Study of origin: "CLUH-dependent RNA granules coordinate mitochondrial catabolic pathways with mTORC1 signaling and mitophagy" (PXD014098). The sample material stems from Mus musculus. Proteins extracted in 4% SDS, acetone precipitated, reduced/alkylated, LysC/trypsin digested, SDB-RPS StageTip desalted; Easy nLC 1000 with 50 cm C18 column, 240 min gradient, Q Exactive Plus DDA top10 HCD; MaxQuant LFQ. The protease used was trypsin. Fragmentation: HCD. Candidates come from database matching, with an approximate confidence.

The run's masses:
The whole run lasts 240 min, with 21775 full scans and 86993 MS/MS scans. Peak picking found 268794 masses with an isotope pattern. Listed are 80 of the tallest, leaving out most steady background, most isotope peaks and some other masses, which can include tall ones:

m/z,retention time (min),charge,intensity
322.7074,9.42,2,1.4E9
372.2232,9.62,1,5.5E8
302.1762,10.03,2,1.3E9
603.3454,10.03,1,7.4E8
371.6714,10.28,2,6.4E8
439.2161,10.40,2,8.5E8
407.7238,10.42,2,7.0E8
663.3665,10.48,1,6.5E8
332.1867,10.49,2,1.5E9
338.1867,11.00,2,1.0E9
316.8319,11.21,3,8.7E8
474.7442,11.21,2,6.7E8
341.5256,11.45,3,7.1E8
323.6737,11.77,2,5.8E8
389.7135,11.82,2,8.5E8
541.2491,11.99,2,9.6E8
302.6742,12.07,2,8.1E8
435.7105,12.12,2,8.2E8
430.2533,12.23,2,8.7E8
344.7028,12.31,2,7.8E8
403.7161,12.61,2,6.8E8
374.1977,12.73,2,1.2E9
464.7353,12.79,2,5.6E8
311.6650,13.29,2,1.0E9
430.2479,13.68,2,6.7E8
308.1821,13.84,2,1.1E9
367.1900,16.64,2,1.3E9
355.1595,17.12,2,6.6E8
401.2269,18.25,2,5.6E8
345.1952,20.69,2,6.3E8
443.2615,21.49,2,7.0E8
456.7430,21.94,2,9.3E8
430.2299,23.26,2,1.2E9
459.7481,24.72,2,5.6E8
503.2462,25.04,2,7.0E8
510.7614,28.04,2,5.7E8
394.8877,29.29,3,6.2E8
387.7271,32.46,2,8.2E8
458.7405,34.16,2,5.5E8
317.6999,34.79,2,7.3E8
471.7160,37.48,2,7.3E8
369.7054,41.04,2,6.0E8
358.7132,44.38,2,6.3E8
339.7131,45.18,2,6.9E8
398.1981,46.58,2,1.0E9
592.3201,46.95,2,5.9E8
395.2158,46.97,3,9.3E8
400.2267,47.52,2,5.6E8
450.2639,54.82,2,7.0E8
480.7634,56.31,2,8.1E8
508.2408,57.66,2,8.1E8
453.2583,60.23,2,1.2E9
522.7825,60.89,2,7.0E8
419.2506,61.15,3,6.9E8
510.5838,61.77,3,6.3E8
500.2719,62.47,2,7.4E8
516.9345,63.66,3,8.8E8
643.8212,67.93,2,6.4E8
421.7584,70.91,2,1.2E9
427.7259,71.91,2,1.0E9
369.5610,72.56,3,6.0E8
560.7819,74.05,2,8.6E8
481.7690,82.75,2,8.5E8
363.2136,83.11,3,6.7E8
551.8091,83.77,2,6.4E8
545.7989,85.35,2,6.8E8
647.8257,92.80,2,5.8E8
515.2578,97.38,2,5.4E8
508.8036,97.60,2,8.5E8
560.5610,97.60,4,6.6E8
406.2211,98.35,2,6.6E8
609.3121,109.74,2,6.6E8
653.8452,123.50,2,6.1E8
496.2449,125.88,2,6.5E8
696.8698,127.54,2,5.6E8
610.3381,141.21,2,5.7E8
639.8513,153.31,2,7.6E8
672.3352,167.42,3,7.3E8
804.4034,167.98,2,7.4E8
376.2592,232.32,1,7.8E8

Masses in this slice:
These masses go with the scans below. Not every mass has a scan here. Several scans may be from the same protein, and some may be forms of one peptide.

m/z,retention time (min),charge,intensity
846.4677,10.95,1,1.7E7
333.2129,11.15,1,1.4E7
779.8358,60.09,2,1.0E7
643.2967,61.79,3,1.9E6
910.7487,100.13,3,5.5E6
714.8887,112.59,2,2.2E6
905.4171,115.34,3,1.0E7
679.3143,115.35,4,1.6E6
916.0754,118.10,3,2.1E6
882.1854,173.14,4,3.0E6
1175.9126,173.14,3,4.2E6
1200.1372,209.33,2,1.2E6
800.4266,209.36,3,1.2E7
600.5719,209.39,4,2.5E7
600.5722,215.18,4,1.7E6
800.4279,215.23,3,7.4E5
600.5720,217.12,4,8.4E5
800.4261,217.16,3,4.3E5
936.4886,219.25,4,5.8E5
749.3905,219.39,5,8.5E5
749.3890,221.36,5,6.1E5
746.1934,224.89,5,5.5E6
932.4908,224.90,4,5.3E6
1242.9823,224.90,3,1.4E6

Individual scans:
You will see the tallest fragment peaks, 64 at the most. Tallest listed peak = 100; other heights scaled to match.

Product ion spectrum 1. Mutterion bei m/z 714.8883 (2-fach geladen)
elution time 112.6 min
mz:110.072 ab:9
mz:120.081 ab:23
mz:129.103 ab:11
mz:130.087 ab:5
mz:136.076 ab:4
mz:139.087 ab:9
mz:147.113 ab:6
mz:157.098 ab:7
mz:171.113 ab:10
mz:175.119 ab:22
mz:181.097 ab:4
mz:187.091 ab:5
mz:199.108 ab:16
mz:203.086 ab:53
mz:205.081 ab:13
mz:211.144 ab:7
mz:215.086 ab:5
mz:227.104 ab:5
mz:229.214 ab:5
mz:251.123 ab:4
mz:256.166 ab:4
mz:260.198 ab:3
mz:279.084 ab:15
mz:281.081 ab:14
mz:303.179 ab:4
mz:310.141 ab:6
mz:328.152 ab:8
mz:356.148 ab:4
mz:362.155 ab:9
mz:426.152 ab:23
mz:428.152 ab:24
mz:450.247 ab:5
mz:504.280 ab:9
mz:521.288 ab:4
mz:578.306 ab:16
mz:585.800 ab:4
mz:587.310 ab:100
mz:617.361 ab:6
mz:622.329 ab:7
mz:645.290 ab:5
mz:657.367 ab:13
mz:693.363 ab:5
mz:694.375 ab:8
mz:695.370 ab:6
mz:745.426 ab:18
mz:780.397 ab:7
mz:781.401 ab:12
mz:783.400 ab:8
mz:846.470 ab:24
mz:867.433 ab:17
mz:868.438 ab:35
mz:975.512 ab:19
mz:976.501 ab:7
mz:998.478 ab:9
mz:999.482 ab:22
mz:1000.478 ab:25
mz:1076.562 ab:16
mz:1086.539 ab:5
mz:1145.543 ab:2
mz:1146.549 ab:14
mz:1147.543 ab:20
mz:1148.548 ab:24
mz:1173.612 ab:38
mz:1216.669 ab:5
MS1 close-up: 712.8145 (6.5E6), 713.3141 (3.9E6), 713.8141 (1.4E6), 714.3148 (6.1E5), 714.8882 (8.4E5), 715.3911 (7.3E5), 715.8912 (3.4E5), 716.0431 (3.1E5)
Assignment: VGVPTETGALTLN(+0.98)R
Probability: 95%
Matched peaks: 129.10 -> a2, 139.09 -> b2-H2O, 157.10 -> b2, 175.12 -> y1, 256.17 -> b3, 310.14 -> internal PTE-H2O, 328.15 -> internal PTE, 504.28 -> y4, 578.31 -> y11-H2O^2, 587.31 -> y11^2, 617.36 -> y5, 745.43 -> y7, 846.47 -> y8, 975.51 -> y9, 1076.56 -> y10, 1173.61 -> y11

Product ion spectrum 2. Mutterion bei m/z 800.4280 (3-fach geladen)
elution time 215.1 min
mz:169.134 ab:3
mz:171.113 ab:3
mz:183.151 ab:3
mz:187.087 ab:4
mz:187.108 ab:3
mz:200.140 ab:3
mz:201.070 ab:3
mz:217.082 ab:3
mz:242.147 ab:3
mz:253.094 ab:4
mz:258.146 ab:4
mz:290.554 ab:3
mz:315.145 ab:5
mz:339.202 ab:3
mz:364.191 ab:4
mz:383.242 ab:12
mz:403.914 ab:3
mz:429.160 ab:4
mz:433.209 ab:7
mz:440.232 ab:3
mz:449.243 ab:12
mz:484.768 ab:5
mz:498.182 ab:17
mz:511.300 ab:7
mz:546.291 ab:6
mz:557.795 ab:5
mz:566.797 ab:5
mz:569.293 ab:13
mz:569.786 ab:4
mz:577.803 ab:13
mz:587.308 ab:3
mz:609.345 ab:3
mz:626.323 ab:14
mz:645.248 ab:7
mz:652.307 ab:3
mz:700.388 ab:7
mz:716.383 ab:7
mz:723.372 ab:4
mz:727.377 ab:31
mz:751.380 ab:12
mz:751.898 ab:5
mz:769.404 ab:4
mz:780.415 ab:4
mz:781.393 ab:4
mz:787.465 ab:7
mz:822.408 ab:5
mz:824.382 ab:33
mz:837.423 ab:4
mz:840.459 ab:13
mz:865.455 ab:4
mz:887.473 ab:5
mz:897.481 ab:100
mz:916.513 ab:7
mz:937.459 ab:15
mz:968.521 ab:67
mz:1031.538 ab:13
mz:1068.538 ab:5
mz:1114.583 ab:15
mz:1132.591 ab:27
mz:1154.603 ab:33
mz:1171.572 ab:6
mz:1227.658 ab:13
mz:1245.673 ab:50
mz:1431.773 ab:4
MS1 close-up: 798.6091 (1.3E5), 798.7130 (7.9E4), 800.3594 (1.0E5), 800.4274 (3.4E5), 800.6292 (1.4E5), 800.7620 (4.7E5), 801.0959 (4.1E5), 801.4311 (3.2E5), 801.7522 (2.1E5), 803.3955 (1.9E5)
Assignment: FGLDLKLEDTLWAGLTDQHVK
Probability: 99%
Matched peaks: 171.11 -> internal GL, 187.09 -> b2-H2O, 217.08 -> internal DT, 315.15 -> internal WAG, 364.19 -> y6^2, 383.24 -> y3, 433.21 -> b4, 440.23 -> y8-H2O^2, 449.24 -> y8^2, 484.77 -> y9^2, 511.30 -> y4, 546.29 -> b5, 557.80 -> b10-H2O^2, 566.80 -> b10^2, 569.29 -> y10-NH3^2, 577.80 -> y10^2, 626.32 -> y5, 716.38 -> b12^2, 727.38 -> y6, 751.90 -> b13^2, 780.42 -> b14^2, 787.47 -> b7, 840.46 -> y7, 887.47 -> b16^2, 897.48 -> y8, 916.51 -> b8, 968.52 -> y9, 1031.54 -> b9, 1068.54 -> b19-H2O^2, 1114.58 -> b10-H2O, 1132.59 -> b10, 1154.60 -> y10, 1227.66 -> b11-H2O, 1245.67 -> b11, 1431.77 -> b12

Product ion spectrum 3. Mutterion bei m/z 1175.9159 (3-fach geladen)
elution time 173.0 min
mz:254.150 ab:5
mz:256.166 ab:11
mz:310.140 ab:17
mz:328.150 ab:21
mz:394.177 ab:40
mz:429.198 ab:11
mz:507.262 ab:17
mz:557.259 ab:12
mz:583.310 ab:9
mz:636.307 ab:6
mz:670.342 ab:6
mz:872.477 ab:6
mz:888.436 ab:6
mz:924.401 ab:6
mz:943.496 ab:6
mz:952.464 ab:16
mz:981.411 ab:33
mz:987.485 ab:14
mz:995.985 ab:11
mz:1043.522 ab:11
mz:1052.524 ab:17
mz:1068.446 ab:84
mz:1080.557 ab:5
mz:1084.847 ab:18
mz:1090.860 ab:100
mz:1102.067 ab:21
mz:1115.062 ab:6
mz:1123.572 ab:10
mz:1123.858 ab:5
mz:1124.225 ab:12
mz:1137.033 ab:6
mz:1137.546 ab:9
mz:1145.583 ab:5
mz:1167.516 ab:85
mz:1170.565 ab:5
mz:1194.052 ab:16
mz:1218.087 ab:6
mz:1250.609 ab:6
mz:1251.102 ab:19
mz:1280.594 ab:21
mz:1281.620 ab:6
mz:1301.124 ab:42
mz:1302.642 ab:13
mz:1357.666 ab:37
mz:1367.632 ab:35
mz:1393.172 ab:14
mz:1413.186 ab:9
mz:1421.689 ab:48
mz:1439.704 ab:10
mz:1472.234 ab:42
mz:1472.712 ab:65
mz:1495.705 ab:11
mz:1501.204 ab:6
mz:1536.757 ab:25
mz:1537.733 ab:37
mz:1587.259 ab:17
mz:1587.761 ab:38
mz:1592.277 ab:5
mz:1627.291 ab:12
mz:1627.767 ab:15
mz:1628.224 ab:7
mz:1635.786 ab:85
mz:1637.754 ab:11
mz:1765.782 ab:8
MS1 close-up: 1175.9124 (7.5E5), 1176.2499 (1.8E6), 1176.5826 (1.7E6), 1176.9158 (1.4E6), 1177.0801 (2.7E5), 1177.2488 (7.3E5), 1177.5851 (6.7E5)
Assignment: VGVPTETGALTLNRLC(+57.02)GSGFQSIVSGC(+57.02)QEIC(+57.02)SK
Probability: 99%
Matched peaks: 254.15 -> internal GVP, 256.17 -> b3, 310.14 -> y5-NH3^2, 328.15 -> internal PTE, 394.18 -> y3, 429.20 -> internal PTET, 507.26 -> y4, 557.26 -> internal PTETGA, 583.31 -> b6, 636.31 -> y5, 924.40 -> y7, 981.41 -> y8, 1068.45 -> y9, 1090.86 -> y30^3, 1115.06 -> b22-NH3^2, 1123.57 -> b22^2, 1137.03 -> y20^2, 1167.52 -> y10, 1194.05 -> y21^2, 1250.61 -> y22^2, 1280.59 -> y11, 1301.12 -> y23^2, 1357.67 -> y24^2, 1367.63 -> y12, 1393.17 -> y25^2, 1413.19 -> y26-NH3^2, 1421.69 -> y26^2, 1472.23 -> y27^2, 1495.71 -> y13, 1536.76 -> y28^2, 1587.26 -> y29^2, 1587.76 -> y29^2 M+1, 1627.29 -> y30-NH3^2, 1635.79 -> y30^2

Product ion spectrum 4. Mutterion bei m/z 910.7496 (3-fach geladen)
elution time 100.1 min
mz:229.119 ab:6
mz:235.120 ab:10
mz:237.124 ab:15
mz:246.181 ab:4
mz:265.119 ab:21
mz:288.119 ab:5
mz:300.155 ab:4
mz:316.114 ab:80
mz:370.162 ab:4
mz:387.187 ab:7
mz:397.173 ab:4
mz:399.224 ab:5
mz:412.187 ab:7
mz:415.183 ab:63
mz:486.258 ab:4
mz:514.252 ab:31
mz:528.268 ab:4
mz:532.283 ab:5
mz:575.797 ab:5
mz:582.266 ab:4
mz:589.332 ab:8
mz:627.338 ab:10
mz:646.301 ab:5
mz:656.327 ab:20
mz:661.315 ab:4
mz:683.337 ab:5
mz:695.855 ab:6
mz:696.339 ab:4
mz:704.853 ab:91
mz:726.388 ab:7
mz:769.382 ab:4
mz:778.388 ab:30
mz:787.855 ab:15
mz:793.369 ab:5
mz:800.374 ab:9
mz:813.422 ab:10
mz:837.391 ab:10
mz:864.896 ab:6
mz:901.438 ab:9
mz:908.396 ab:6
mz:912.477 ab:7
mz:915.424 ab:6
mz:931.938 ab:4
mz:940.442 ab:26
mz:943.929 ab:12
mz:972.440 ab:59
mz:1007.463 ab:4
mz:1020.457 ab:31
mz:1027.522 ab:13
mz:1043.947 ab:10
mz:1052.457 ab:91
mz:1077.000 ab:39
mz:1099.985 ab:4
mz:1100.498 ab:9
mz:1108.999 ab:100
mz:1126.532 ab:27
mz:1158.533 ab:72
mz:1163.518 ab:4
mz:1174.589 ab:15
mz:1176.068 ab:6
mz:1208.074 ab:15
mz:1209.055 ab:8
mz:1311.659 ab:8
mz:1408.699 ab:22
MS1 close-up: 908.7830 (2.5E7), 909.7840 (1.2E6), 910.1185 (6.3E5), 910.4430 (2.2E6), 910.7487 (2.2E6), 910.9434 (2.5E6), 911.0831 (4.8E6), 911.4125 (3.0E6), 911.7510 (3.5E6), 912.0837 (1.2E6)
Assignment: DAEVVLC(+57.02)GGTESM(+15.99)SQSPYC(+57.02)VRNVR
Probability: 99%
Matched peaks: 229.12 -> internal EV, 288.12 -> a3, 300.16 -> internal AEV, 316.11 -> b3, 387.19 -> a4, 397.17 -> b4-H2O, 399.22 -> internal AEVV, 415.18 -> b4, 486.26 -> a5, 514.25 -> b5, 532.28 -> y8^2, 575.80 -> y9^2, 627.34 -> b6, 683.34 -> y11^2, 800.37 -> y13^2, 864.90 -> y14^2, 915.42 -> y15^2, 940.44 -> y17-CH4SO^2, 943.93 -> y16^2, 972.44 -> y17^2, 1020.46 -> y18-CH4SO^2, 1043.95 -> y18-NH3^2, 1052.46 -> y18^2, 1077.00 -> y19-CH4SO^2, 1099.99 -> y19-H2O^2, 1109.00 -> y19^2, 1126.53 -> y20-CH4SO^2, 1158.53 -> y20^2, 1176.07 -> y21-CH4SO^2, 1208.07 -> y21^2
Probable co-eluting peptide: TYFPHFDVSHGSAQVK, 2+, precursor 910.44. Ions: 246.18 -> y2, 265.12 -> b2, 412.19 -> b3, 589.33 -> y6, 646.30 -> b5, 726.39 -> y7, 793.37 -> b6, 813.42 -> y8, 908.40 -> b7, 1007.46 -> b8, 1027.52 -> y10, 1174.59 -> y11, 1408.70 -> y13

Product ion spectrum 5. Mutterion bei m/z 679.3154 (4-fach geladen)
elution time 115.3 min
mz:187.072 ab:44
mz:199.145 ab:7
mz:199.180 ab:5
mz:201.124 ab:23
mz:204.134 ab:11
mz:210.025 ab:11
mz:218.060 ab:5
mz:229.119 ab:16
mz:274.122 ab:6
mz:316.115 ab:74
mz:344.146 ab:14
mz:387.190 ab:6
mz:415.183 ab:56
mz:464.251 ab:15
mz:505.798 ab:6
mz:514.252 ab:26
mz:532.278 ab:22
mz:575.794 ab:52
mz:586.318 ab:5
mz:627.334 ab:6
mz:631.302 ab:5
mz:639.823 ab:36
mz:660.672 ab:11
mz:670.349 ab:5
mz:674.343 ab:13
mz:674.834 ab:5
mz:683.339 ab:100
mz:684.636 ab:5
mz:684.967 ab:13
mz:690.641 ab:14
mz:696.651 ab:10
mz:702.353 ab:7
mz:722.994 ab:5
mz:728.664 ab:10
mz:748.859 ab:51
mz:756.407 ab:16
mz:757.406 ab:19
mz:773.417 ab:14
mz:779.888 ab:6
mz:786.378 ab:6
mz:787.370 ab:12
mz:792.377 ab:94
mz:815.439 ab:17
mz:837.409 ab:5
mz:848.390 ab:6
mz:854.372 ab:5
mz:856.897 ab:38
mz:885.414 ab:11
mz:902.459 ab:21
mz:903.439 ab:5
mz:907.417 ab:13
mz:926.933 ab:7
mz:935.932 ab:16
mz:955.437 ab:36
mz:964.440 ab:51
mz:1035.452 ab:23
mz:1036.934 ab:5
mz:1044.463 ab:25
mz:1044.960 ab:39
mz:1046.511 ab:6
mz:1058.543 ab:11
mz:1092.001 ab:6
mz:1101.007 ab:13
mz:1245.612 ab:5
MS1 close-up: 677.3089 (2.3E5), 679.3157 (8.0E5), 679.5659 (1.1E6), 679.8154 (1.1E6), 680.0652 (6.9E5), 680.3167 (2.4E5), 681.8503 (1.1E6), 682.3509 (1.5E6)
Against scan 4, the neutral mass is about 15.99 Da lighter. The peaks in common include that scan's b3, b4, b5, b6, y8^2, y9^2 and y11^2. Moved by the same mass, divided by the ion's charge: scan 4's y13^2 to 792.38, y14^2 to 856.90, y15^2 to 907.42, y16^2 to 935.93, y17^2 to 964.44.
Assignment: DAEVVLC(+57.02)GGTESMSQSPYC(+57.02)VRNVR
Probability: 99%
Matched peaks: 187.07 -> b2, 199.15 -> internal VV, 201.12 -> internal EV-CO, 218.06 -> internal C(+57.02)G, 229.12 -> internal EV, 274.12 -> internal LC(+57.02), 316.12 -> b3, 387.19 -> a4, 415.18 -> b4, 514.25 -> b5, 532.28 -> y8^2, 575.79 -> y9^2, 627.33 -> b6, 639.82 -> y10^2, 683.34 -> y11^2, 748.86 -> y12^2, 787.37 -> b7, 792.38 -> y13^2, 848.39 -> y14-NH3^2, 856.90 -> y14^2, 907.42 -> y15^2, 926.93 -> y16-H2O^2, 935.93 -> y16^2, 955.44 -> y17-H2O^2, 964.44 -> y17^2, 1035.45 -> y18-H2O^2, 1044.46 -> y18^2, 1044.96 -> y18^2 M+1, 1092.00 -> y19-H2O^2, 1101.01 -> y19^2

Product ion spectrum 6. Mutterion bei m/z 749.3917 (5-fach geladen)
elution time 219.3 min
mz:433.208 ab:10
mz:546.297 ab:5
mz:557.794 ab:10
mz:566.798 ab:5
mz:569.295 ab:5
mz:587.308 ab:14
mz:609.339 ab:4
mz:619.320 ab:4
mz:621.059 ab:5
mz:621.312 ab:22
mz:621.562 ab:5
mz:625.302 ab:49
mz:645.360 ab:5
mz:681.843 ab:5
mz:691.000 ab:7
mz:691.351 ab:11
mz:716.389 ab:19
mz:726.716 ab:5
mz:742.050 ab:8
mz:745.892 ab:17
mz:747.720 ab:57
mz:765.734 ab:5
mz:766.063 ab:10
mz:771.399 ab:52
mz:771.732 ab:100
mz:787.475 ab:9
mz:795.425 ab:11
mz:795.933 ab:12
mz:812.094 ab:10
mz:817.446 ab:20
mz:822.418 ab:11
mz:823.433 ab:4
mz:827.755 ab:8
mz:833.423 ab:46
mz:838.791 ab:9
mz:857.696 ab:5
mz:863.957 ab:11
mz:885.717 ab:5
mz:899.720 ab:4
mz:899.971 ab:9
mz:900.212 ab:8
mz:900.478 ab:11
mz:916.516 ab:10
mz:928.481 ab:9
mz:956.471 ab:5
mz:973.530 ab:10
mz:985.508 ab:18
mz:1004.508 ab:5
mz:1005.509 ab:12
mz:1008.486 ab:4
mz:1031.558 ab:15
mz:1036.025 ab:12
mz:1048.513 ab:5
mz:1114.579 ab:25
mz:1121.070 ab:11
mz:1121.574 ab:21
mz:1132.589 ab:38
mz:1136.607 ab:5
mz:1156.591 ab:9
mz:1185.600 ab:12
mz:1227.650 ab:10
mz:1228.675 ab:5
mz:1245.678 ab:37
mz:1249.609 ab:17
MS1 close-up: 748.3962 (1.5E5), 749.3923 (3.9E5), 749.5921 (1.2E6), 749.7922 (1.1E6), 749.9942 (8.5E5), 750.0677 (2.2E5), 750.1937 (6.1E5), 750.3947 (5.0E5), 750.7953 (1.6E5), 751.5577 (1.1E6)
Relative to scan 2, this peptide measures about 1343.66 Da heavier. Shared peaks include that scan's b4, b5, b7, b8, b10, b10^2 and b11. Moved by the same mass, divided by the ion's charge: that scan's y6^2 to 1036.03 (y19^2 here), y8^2 to 1121.07 (y21^2 here), y9^2 to 1156.59 (y22^2 here).
Assignment: FGLDLKLEDTLWAGLTDQHVKLPM(+15.99)GMTAENLAAK
Probability: 90%
Other contenders: FGLDLKLEDTLWAGLTDQHVKLPMGM(+15.99)TAENLAAK, 5%
Same sequence; the site is what is uncertain.
Matched peaks under the best match: 433.21 -> b4, 546.30 -> b5, 557.79 -> b10-H2O^2, 566.80 -> b10^2, 625.30 -> y12^2, 645.36 -> y6, 681.84 -> y13^2, 716.39 -> y7, 745.89 -> y14^2, 747.72 -> y21^3, 771.40 -> y22^3, 771.73 -> y22^3 M+1, 787.48 -> b7, 795.43 -> y15^2, 795.93 -> y15^2 M+1, 817.45 -> y8, 833.42 -> y23^3, 863.96 -> y16^2, 916.52 -> b8, 985.51 -> y18^2, 1005.51 -> y10, 1036.03 -> y19^2, 1114.58 -> b10-H2O, 1121.07 -> y21^2, 1121.57 -> y21^2 M+1, 1132.59 -> b10, 1156.59 -> y22^2, 1185.60 -> y12-CH4SO, 1245.68 -> b11, 1249.61 -> y12

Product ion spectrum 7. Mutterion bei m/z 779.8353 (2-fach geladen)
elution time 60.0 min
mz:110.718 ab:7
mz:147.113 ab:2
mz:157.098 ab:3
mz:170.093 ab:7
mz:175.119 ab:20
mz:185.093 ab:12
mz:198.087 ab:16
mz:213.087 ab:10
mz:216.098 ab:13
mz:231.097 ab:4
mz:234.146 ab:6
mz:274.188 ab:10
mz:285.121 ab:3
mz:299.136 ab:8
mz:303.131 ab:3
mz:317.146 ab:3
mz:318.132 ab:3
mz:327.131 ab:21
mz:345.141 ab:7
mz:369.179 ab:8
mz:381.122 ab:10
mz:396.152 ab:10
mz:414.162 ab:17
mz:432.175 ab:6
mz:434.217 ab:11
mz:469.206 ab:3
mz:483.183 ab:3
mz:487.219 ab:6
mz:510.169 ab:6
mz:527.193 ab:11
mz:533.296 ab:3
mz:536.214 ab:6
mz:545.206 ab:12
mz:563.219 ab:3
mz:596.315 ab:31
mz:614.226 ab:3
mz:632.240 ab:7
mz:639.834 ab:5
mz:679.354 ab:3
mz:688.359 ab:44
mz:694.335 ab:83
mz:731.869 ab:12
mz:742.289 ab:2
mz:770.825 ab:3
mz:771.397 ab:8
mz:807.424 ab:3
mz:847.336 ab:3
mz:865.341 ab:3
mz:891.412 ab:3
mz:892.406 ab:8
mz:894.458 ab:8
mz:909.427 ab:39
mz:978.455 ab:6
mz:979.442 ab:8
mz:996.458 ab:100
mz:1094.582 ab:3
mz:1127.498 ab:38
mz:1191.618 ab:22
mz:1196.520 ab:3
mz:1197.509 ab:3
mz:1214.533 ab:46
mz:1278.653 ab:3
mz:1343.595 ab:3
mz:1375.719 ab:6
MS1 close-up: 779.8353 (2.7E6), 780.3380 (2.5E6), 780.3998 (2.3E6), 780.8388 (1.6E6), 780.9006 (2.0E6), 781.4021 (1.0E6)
Assignment: GGTESMSQSPYC(+57.02)VR
Probability: 99%
Matched peaks: 157.10 -> internal SP-CO, 175.12 -> y1, 185.09 -> internal SP, 198.09 -> b3-H2O, 213.09 -> internal TE-H2O, 216.10 -> b3, 231.10 -> internal TE, 274.19 -> y2, 285.12 -> internal SQS-H2O, 303.13 -> internal SQS, 317.15 -> a4, 318.13 -> internal TES, 327.13 -> b4-H2O, 345.14 -> b4, 414.16 -> b5-H2O, 432.18 -> b5, 434.22 -> y3, 545.21 -> b6-H2O, 563.22 -> b6, 632.24 -> b7-H2O, 694.34 -> y5, 770.83 -> parent-H2O^2, 865.34 -> b9, 891.41 -> y7-H2O, 892.41 -> y7-NH3, 909.43 -> y7, 978.46 -> y8-H2O, 996.46 -> y8, 1127.50 -> y9, 1196.52 -> y10-H2O, 1197.51 -> y10-NH3, 1214.53 -> y10

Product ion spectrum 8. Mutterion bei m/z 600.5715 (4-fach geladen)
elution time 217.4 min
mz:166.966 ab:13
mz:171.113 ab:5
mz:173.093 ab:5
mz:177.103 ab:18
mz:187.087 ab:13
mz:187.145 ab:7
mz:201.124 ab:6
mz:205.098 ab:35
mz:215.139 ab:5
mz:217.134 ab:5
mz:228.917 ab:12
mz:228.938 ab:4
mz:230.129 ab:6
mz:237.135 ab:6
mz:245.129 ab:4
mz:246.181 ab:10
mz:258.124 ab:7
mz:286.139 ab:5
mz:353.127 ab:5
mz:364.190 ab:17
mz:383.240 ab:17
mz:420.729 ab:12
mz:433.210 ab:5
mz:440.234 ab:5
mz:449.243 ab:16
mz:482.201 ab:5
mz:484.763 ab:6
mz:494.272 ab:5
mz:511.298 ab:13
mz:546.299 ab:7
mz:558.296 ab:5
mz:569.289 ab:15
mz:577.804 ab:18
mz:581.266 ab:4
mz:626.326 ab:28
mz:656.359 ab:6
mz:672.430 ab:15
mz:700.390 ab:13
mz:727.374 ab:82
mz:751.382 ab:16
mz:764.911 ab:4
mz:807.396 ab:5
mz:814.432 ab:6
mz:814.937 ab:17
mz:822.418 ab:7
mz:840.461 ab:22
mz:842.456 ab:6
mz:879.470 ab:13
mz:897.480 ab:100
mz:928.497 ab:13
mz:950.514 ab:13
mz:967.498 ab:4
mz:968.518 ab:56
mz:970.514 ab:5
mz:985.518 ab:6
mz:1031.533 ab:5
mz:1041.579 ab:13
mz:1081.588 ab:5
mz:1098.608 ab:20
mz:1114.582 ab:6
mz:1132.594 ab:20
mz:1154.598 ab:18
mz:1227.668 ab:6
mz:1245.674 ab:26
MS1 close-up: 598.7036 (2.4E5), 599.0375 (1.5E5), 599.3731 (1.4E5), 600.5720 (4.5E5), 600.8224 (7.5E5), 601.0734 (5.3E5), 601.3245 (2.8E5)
Same neutral mass as scan 2, in a different charge state, but 2 min later. Recurring here: that scan's y6^2, y7, y8, y8^2, y9, y9^2, y10 and y10^2.
Assignment: FGLDLKLEDTLWAGLTDQHVK
Probability: 99%
Matched peaks: 171.11 -> internal GL, 177.10 -> a2, 187.09 -> b2-H2O, 187.15 -> internal TL-CO, 205.10 -> b2, 215.14 -> internal TL, 230.13 -> internal WA-CO, 237.14 -> internal HV, 246.18 -> y2, 258.12 -> internal WA, 286.14 -> internal GLD, 364.19 -> y6^2, 383.24 -> y3, 420.73 -> y7^2, 433.21 -> b4, 440.23 -> y8-H2O^2, 449.24 -> y8^2, 482.20 -> internal TDQH, 484.76 -> y9^2, 494.27 -> y4-NH3, 511.30 -> y4, 569.29 -> y10-NH3^2, 577.80 -> y10^2, 626.33 -> y5, 656.36 -> y17^3, 727.37 -> y6, 840.46 -> y7, 879.47 -> y8-H2O, 897.48 -> y8, 950.51 -> y9-H2O, 968.52 -> y9, 1031.53 -> b9, 1114.58 -> b10-H2O, 1132.59 -> b10, 1154.60 -> y10, 1227.67 -> b11-H2O, 1245.67 -> b11

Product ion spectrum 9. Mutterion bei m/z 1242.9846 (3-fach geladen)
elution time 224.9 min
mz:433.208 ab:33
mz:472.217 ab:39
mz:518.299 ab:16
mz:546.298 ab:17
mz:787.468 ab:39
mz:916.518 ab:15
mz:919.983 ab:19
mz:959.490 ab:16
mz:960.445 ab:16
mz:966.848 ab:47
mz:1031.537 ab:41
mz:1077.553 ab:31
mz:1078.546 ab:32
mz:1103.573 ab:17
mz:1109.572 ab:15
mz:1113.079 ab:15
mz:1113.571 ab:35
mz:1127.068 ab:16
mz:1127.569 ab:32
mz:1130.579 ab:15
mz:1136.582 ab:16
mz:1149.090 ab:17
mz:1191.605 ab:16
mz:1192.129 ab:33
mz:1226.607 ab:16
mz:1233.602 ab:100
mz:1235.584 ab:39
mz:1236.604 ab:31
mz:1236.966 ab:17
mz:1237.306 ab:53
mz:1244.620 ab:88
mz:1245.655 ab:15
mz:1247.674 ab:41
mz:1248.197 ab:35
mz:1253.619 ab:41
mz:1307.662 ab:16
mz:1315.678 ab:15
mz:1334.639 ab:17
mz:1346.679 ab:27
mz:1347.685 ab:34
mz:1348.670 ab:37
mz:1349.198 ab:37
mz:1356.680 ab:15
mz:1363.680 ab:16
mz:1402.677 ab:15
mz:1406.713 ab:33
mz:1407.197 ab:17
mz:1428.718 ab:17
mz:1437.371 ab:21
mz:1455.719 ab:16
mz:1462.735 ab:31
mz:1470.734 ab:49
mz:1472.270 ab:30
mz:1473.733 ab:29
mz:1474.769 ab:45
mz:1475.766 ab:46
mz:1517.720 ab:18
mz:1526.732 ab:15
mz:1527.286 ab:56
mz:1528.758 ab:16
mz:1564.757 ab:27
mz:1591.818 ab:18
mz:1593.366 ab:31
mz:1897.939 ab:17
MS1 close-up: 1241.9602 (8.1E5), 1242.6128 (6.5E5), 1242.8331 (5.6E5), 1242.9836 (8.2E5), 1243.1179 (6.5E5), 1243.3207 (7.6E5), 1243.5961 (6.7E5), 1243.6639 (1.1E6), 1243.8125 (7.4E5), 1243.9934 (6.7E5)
Relative to scan 6, the neutral mass is about 15.99 Da lighter. Shared peaks include scan 6's b4, b5, b7, b8 and b11. Shifted by that mass, divided by the ion's charge: that scan's y12 to 1233.60, y21^2 to 1113.08.
Assignment: FGLDLKLEDTLWAGLTDQHVKLPMGMTAENLAAK
Probability: 90%
Matched peaks: 433.21 -> b4, 518.30 -> a5, 546.30 -> b5, 787.47 -> b7, 916.52 -> b8, 919.98 -> y17^2, 1031.54 -> b9, 1077.55 -> b19^2, 1113.08 -> y21^2, 1113.57 -> y21^2 M+1, 1127.07 -> b20^2, 1127.57 -> b20^2 M+1, 1233.60 -> y12, 1236.97 -> parent-H2O^3, 1237.31 -> parent-NH3^3, 1245.66 -> b11, 1247.67 -> b22^2, 1346.68 -> y13, 1347.69 -> y13 M+1, 1470.73 -> y27^2, 1474.77 -> y14, 1475.77 -> y14 M+1, 1527.29 -> y28^2

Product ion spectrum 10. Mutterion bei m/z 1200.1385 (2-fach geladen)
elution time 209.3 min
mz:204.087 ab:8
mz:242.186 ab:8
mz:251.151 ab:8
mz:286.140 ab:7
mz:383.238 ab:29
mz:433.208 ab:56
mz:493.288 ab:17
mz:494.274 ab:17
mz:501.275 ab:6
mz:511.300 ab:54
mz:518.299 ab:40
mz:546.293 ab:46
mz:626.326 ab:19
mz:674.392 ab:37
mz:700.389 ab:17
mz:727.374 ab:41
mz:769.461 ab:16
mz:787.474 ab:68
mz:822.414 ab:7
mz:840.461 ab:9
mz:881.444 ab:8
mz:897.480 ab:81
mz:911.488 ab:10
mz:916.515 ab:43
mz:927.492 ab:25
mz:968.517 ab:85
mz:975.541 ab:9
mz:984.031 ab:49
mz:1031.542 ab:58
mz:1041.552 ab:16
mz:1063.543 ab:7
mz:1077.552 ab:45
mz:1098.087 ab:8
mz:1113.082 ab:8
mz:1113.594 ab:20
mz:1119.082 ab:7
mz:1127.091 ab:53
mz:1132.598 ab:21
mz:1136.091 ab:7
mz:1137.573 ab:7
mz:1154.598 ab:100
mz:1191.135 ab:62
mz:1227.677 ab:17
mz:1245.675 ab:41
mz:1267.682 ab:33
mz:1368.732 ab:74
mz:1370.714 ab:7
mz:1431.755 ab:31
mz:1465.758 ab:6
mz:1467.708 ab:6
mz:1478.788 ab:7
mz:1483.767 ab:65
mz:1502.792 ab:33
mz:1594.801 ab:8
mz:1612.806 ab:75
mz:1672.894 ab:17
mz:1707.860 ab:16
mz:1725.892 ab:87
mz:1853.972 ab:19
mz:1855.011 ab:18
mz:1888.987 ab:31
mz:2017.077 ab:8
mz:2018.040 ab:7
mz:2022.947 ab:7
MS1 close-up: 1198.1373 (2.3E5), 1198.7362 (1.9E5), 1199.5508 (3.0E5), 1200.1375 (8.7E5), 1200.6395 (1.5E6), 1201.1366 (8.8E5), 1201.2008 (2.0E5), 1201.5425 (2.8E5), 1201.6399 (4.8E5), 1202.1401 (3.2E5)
Same neutral mass as scan 2, at another charge, but 6 min earlier. Recurring here: scan 2's y3, y4, y5, y6, y7, y8, y9 and y10.
Assignment: FGLDLKLEDTLWAGLTDQHVK
Probability: 98%
Matched peaks: 242.19 -> internal LK, 286.14 -> internal GLD, 383.24 -> y3, 433.21 -> b4, 493.29 -> y4-H2O, 494.27 -> y4-NH3, 511.30 -> y4, 518.30 -> a5, 546.29 -> b5, 626.33 -> y5, 674.39 -> b6, 727.37 -> y6, 769.46 -> b7-H2O, 787.47 -> b7, 840.46 -> y7, 897.48 -> y8, 916.52 -> b8, 927.49 -> y16^2, 968.52 -> y9, 984.03 -> y17^2, 1031.54 -> b9, 1041.55 -> y18^2, 1077.55 -> b19^2, 1098.09 -> y19^2, 1127.09 -> b20^2, 1132.60 -> b10, 1137.57 -> y10-NH3, 1154.60 -> y10, 1191.14 -> parent-H2O^2, 1227.68 -> b11-H2O, 1245.68 -> b11, 1267.68 -> y11, 1368.73 -> y12, 1431.76 -> b12, 1465.76 -> y13-H2O, 1483.77 -> y13, 1502.79 -> b13, 1594.80 -> y14-H2O, 1612.81 -> y14, 1672.89 -> b15, 1707.86 -> y15-H2O, 1725.89 -> y15, 1853.97 -> y16, 1888.99 -> b17

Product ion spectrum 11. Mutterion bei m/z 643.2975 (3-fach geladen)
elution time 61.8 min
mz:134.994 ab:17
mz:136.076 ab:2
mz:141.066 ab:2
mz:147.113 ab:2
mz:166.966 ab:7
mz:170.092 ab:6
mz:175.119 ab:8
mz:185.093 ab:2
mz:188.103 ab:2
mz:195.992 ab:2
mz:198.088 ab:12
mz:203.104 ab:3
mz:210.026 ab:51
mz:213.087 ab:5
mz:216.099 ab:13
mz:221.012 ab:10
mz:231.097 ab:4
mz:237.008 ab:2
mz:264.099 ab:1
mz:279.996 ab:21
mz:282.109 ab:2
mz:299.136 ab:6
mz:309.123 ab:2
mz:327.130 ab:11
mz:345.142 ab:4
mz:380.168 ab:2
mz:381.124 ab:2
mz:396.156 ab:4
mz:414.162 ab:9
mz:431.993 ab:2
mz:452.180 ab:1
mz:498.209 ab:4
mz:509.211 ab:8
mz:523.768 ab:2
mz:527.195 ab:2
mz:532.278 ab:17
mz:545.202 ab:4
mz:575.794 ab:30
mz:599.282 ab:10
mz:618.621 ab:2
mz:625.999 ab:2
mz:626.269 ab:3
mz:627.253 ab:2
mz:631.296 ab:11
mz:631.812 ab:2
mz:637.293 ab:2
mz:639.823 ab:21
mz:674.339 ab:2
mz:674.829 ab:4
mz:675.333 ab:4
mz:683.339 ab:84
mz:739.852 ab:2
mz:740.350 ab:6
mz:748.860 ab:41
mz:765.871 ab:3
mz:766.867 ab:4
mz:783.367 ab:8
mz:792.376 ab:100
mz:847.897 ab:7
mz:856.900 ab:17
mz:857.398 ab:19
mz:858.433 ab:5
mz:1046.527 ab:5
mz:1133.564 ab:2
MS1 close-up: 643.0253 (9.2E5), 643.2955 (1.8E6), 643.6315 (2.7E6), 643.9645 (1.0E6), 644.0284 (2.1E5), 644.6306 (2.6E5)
Relative to scan 7, the neutral mass is about 369.21 Da heavier. Recurring here: scan 7's b3, b4 and y1.
Assignment: GGTESMSQSPYC(+57.02)VRNVR
Probability: 99%
Matched peaks: 136.08 -> Imm-Y, 175.12 -> y1, 185.09 -> internal SP, 188.10 -> a3, 198.09 -> b3-H2O, 203.10 -> internal TE-CO, 213.09 -> internal TE-H2O, 216.10 -> b3, 231.10 -> internal TE, 327.13 -> b4-H2O, 345.14 -> b4, 414.16 -> b5-H2O, 523.77 -> y8-NH3^2, 532.28 -> y8^2, 545.20 -> b6-H2O, 575.79 -> y9^2, 637.29 -> parent-H2O^3, 639.82 -> y10^2, 674.34 -> y11-H2O^2, 674.83 -> y11-NH3^2, 675.33 -> y11-NH3^2 M+1, 683.34 -> y11^2, 739.85 -> y12-H2O^2, 740.35 -> y12-NH3^2, 748.86 -> y12^2, 783.37 -> y13-H2O^2, 792.38 -> y13^2, 847.90 -> y14-H2O^2, 856.90 -> y14^2, 857.40 -> y14^2 M+1, 1046.53 -> y8-NH3, 1133.56 -> y9-NH3

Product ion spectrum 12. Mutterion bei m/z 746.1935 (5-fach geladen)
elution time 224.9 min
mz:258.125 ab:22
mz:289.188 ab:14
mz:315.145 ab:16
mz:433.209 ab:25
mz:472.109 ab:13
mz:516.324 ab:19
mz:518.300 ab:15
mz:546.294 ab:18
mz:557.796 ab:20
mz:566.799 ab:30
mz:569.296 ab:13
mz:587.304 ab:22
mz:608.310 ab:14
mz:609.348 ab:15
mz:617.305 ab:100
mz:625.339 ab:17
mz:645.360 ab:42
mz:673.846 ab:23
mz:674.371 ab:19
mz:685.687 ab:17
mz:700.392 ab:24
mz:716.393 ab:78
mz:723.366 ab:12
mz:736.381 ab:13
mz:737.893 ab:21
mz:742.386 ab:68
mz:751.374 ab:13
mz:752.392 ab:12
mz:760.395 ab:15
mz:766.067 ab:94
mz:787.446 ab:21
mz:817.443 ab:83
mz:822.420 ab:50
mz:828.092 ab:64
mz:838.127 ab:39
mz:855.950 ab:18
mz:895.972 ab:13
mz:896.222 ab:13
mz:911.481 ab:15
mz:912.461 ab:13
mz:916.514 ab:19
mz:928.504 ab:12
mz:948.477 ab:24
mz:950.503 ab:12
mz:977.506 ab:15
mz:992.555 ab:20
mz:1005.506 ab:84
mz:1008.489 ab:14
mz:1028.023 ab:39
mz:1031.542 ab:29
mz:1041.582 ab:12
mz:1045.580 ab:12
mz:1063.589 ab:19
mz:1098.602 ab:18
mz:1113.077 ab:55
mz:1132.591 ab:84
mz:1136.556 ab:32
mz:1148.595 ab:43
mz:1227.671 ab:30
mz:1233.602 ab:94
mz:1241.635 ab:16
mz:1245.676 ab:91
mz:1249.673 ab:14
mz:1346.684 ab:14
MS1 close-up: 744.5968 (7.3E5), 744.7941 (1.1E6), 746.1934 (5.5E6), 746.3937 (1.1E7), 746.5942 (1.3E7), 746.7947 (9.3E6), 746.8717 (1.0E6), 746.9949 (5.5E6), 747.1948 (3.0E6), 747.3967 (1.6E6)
Same neutral mass as scan 9, at another charge and at about the same time. The peaks in common include that scan's b4, b5, b8, b9, b11, y12, y13 and y21^2.
Assignment: FGLDLKLEDTLWAGLTDQHVKLPMGMTAENLAAK
Probability: 99%
Matched peaks: 258.13 -> internal WA, 289.19 -> y3, 315.15 -> internal WAG, 433.21 -> b4, 518.30 -> a5, 546.29 -> b5, 557.80 -> b10-H2O^2, 566.80 -> b10^2, 617.31 -> y12^2, 645.36 -> y6, 673.85 -> y13^2, 685.69 -> y19^3, 716.39 -> y7, 737.89 -> y14^2, 742.39 -> y21^3, 766.07 -> y22^3, 817.44 -> y8, 828.09 -> y23^3, 855.95 -> y16^2, 911.48 -> y17-NH3^2, 916.51 -> b8, 948.48 -> y9, 977.51 -> y18^2, 1005.51 -> y10, 1028.02 -> y19^2, 1031.54 -> b9, 1113.08 -> y21^2, 1132.59 -> b10, 1136.56 -> y11, 1148.60 -> y22^2, 1227.67 -> b11-H2O, 1233.60 -> y12, 1241.64 -> y23^2, 1245.68 -> b11, 1346.68 -> y13

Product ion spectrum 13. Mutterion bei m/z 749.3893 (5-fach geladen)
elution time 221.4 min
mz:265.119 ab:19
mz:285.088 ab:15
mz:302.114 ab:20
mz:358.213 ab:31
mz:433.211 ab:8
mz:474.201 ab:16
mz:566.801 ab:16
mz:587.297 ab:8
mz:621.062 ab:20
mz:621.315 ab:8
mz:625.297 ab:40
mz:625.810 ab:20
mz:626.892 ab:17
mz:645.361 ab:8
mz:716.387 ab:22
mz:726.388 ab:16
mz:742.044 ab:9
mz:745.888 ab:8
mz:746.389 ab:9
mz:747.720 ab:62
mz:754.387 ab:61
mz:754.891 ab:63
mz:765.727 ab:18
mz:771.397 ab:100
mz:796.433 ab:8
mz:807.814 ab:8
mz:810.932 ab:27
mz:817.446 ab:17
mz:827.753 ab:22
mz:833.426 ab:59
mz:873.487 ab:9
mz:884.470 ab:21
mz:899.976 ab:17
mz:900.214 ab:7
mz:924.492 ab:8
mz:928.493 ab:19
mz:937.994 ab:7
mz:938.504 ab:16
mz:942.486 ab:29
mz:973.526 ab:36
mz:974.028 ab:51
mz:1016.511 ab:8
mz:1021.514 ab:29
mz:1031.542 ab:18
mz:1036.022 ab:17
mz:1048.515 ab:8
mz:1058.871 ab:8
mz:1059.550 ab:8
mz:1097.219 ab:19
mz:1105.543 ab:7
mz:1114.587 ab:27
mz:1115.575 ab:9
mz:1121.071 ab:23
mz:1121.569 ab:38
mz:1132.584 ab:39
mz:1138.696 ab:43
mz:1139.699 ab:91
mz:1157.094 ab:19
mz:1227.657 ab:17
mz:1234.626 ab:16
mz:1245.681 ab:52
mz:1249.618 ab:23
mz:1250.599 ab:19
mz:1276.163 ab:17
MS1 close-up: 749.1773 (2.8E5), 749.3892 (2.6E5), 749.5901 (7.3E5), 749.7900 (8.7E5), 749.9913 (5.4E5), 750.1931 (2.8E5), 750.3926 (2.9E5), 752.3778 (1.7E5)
The same precursor as scan 6, but 2 min later. A modification may sit on another residue here, which would move the fragments between the two sites. Recurring here: that scan's y8, y12^2, y14^2, y19^2, y21^2, y21^3, y22^3 and y23^3.
Assignment: FGLDLKLEDTLWAGLTDQHVKLPMGM(+15.99)TAENLAAK
Probability: 75%
Other contenders: FGLDLKLEDTLWAGLTDQHVKLPM(+15.99)GMTAENLAAK, 15%
Same sequence; the site is what is uncertain.
Matched peaks under the best match: 433.21 -> b4, 566.80 -> b10^2, 625.30 -> y12^2, 645.36 -> y6, 716.39 -> y7, 745.89 -> y14^2, 746.39 -> y14^2 M+1, 747.72 -> y21^3, 771.40 -> y22^3, 817.45 -> y8, 833.43 -> y23^3, 1021.51 -> y10, 1031.54 -> b9, 1036.02 -> y19^2, 1114.59 -> b10-H2O, 1115.58 -> b10-NH3, 1121.07 -> y21^2, 1121.57 -> y21^2 M+1, 1132.58 -> b10, 1227.66 -> b11-H2O, 1245.68 -> b11, 1249.62 -> y23^2

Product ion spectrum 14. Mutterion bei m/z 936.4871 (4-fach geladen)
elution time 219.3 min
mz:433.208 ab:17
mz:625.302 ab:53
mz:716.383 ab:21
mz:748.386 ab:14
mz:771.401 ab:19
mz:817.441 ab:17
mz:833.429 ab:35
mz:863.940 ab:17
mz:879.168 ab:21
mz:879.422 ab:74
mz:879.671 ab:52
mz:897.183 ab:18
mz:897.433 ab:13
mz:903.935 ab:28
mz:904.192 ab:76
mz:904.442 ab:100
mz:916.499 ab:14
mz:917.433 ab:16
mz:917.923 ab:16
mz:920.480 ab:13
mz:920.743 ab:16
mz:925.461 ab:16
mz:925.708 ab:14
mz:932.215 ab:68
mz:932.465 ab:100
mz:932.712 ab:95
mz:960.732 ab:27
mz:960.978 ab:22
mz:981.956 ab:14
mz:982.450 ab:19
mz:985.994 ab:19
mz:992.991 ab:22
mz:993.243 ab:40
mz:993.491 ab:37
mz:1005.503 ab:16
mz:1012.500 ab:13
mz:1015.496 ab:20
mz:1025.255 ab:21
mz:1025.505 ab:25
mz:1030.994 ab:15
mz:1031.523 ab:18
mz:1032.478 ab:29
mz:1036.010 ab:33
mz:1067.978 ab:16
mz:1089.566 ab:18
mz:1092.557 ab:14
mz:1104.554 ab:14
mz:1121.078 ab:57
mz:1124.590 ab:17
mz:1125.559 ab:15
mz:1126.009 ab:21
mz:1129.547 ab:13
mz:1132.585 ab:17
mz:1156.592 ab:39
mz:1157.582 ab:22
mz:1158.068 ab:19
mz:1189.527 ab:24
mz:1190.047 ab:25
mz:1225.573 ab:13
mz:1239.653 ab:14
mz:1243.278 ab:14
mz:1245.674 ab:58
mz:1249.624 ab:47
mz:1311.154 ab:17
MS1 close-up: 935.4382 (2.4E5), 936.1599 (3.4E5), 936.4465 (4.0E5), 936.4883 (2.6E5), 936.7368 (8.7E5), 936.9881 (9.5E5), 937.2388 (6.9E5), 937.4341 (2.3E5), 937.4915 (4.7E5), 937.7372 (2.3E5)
The same neutral mass as scan 6, in a different charge state and at about the same time. Recurring here: that scan's y10, y12^2, y16^2, y19^2, y21^2, y22^2, y22^3 and y23^3.
Assignment: FGLDLKLEDTLWAGLTDQHVKLPM(+15.99)GMTAENLAAK
Probability: 85%
Matched peaks: 433.21 -> b4, 625.30 -> y12^2, 716.38 -> y7, 771.40 -> y22^3, 817.44 -> y8, 833.43 -> y23^3, 863.94 -> y16^2, 916.50 -> b8, 920.48 -> parent-CH4SO^4, 932.22 -> parent-NH3^4, 932.47 -> parent-NH3^4 M+1, 932.71 -> parent-NH3^4 M+2, 1005.50 -> y10, 1031.52 -> b9, 1036.01 -> y19^2, 1092.56 -> y20^2, 1121.08 -> y21^2, 1124.59 -> y22-CH4SO^2, 1132.59 -> b10, 1156.59 -> y22^2, 1245.67 -> b11, 1249.62 -> y23^2

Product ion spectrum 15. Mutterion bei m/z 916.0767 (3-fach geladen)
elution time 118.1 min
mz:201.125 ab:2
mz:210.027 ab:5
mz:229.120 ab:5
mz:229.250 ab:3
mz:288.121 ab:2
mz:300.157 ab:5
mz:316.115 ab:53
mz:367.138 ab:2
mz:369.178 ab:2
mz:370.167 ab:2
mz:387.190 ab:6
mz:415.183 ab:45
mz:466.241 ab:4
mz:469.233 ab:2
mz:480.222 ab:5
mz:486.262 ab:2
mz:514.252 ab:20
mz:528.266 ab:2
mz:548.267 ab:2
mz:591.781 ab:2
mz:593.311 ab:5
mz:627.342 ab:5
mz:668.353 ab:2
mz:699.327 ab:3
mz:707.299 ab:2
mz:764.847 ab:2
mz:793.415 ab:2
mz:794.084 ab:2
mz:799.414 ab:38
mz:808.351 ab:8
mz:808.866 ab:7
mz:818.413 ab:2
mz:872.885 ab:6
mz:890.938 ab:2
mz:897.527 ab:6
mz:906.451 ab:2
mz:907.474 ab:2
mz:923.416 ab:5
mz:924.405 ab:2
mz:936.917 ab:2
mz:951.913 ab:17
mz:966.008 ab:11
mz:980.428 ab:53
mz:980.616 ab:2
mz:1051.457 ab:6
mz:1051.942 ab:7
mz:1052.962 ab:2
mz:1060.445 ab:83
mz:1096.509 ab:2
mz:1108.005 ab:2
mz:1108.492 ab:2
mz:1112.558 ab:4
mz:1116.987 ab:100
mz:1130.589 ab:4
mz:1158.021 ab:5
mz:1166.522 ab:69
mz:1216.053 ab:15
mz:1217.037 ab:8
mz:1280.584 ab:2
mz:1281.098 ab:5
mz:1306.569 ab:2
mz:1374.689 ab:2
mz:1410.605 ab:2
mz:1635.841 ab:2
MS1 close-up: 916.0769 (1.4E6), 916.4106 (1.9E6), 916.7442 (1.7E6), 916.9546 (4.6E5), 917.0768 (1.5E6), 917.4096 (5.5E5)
Assignment: no peptide assigned

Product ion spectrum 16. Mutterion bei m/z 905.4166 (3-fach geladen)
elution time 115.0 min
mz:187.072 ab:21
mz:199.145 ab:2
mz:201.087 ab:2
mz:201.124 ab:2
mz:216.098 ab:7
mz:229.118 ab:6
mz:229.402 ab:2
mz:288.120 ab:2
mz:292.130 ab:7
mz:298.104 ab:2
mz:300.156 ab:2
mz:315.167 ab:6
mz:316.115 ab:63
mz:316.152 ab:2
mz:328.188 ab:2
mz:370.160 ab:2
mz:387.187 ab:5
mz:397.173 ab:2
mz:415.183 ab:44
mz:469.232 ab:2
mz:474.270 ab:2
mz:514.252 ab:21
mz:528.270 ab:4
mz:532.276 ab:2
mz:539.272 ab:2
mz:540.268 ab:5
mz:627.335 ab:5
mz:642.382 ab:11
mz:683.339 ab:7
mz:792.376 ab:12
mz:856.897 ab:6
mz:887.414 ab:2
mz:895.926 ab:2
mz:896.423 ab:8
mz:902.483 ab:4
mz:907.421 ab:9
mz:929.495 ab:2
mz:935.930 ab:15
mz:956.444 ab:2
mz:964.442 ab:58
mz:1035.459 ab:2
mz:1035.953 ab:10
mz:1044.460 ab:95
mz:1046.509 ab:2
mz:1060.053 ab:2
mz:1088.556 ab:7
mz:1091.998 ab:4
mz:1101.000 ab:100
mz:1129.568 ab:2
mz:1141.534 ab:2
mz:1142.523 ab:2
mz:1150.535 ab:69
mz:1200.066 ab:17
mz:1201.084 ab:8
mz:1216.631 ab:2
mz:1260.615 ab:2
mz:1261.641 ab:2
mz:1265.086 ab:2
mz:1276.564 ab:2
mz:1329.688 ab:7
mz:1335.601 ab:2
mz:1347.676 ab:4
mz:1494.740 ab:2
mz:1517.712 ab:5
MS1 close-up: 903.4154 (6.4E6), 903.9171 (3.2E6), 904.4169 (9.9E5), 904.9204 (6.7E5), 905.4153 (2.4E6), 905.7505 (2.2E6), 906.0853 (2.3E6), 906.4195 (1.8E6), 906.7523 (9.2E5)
Same neutral mass as scan 5, in a different charge state and at about the same time. The peaks in common include that scan's y11^2, y13^2, y14^2, y15^2, y16^2, y17^2, y18^2 and y19^2.
Assignment: DAEVVLC(+57.02)GGTESMSQSPYC(+57.02)VRNVR
Probability: 99%
Matched peaks: 187.07 -> b2, 199.15 -> internal VV, 201.09 -> internal AE, 201.12 -> internal EV-CO, 216.10 -> internal SQ, 229.12 -> internal EV, 288.12 -> a3, 298.10 -> b3-H2O, 300.16 -> internal AEV, 316.12 -> b3, 328.19 -> internal EVV, 387.19 -> a4, 397.17 -> b4-H2O, 415.18 -> b4, 514.25 -> b5, 532.28 -> y8^2, 627.34 -> b6, 683.34 -> y11^2, 792.38 -> y13^2, 856.90 -> y14^2, 907.42 -> y15^2, 935.93 -> y16^2, 964.44 -> y17^2, 1035.46 -> y18-H2O^2, 1035.95 -> y18-NH3^2, 1044.46 -> y18^2, 1092.00 -> y19-H2O^2, 1101.00 -> y19^2, 1141.53 -> y20-H2O^2, 1150.54 -> y20^2, 1200.07 -> y21^2

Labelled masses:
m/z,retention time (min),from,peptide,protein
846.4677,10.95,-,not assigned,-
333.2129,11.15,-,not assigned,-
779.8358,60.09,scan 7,GGTESMSQSPYC(+57.02)VR,Acaa2
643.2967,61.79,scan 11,GGTESMSQSPYC(+57.02)VRNVR,Acaa2
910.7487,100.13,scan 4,DAEVVLC(+57.02)GGTESM(+15.99)SQSPYC(+57.02)VRNVR,Acaa2
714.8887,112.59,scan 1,VGVPTETGALTLN(+0.98)R,Acaa2
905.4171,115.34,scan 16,DAEVVLC(+57.02)GGTESMSQSPYC(+57.02)VRNVR,Acaa2
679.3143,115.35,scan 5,DAEVVLC(+57.02)GGTESMSQSPYC(+57.02)VRNVR,Acaa2
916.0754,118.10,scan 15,not assigned,-
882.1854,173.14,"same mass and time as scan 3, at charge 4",VGVPTETGALTLNRLC(+57.02)GSGFQSIVSGC(+57.02)QEIC(+57.02)SK,Acaa2
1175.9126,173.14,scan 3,VGVPTETGALTLNRLC(+57.02)GSGFQSIVSGC(+57.02)QEIC(+57.02)SK,Acaa2
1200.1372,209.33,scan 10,FGLDLKLEDTLWAGLTDQHVK,Acaa2
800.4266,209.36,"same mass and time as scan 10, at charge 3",FGLDLKLEDTLWAGLTDQHVK,Acaa2
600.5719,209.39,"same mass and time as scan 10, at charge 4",FGLDLKLEDTLWAGLTDQHVK,Acaa2
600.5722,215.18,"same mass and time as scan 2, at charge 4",FGLDLKLEDTLWAGLTDQHVK,Acaa2
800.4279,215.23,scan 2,FGLDLKLEDTLWAGLTDQHVK,Acaa2
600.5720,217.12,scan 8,FGLDLKLEDTLWAGLTDQHVK,Acaa2
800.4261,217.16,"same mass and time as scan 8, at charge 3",FGLDLKLEDTLWAGLTDQHVK,Acaa2
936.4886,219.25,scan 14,FGLDLKLEDTLWAGLTDQHVKLPM(+15.99)GMTAENLAAK,Acaa2
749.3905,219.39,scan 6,FGLDLKLEDTLWAGLTDQHVKLPM(+15.99)GMTAENLAAK (site uncertain),Acaa2
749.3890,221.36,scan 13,FGLDLKLEDTLWAGLTDQHVKLPMGM(+15.99)TAENLAAK (site uncertain),Acaa2
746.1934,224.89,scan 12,FGLDLKLEDTLWAGLTDQHVKLPMGMTAENLAAK,Acaa2
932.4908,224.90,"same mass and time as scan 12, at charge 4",FGLDLKLEDTLWAGLTDQHVKLPMGMTAENLAAK,Acaa2
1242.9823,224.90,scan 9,FGLDLKLEDTLWAGLTDQHVKLPMGMTAENLAAK,Acaa2

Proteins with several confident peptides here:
- Scans 1, 2, 3, 4, 5, 6, 7, 8, 9, 10, 11, 12, 13, 14 and 16: 7 peptides of 3-ketoacyl-CoA thiolase, mitochondrial (Acaa2, Q8BWT1). These scans cover residues 77-133 and 138-171 of its 397 residues.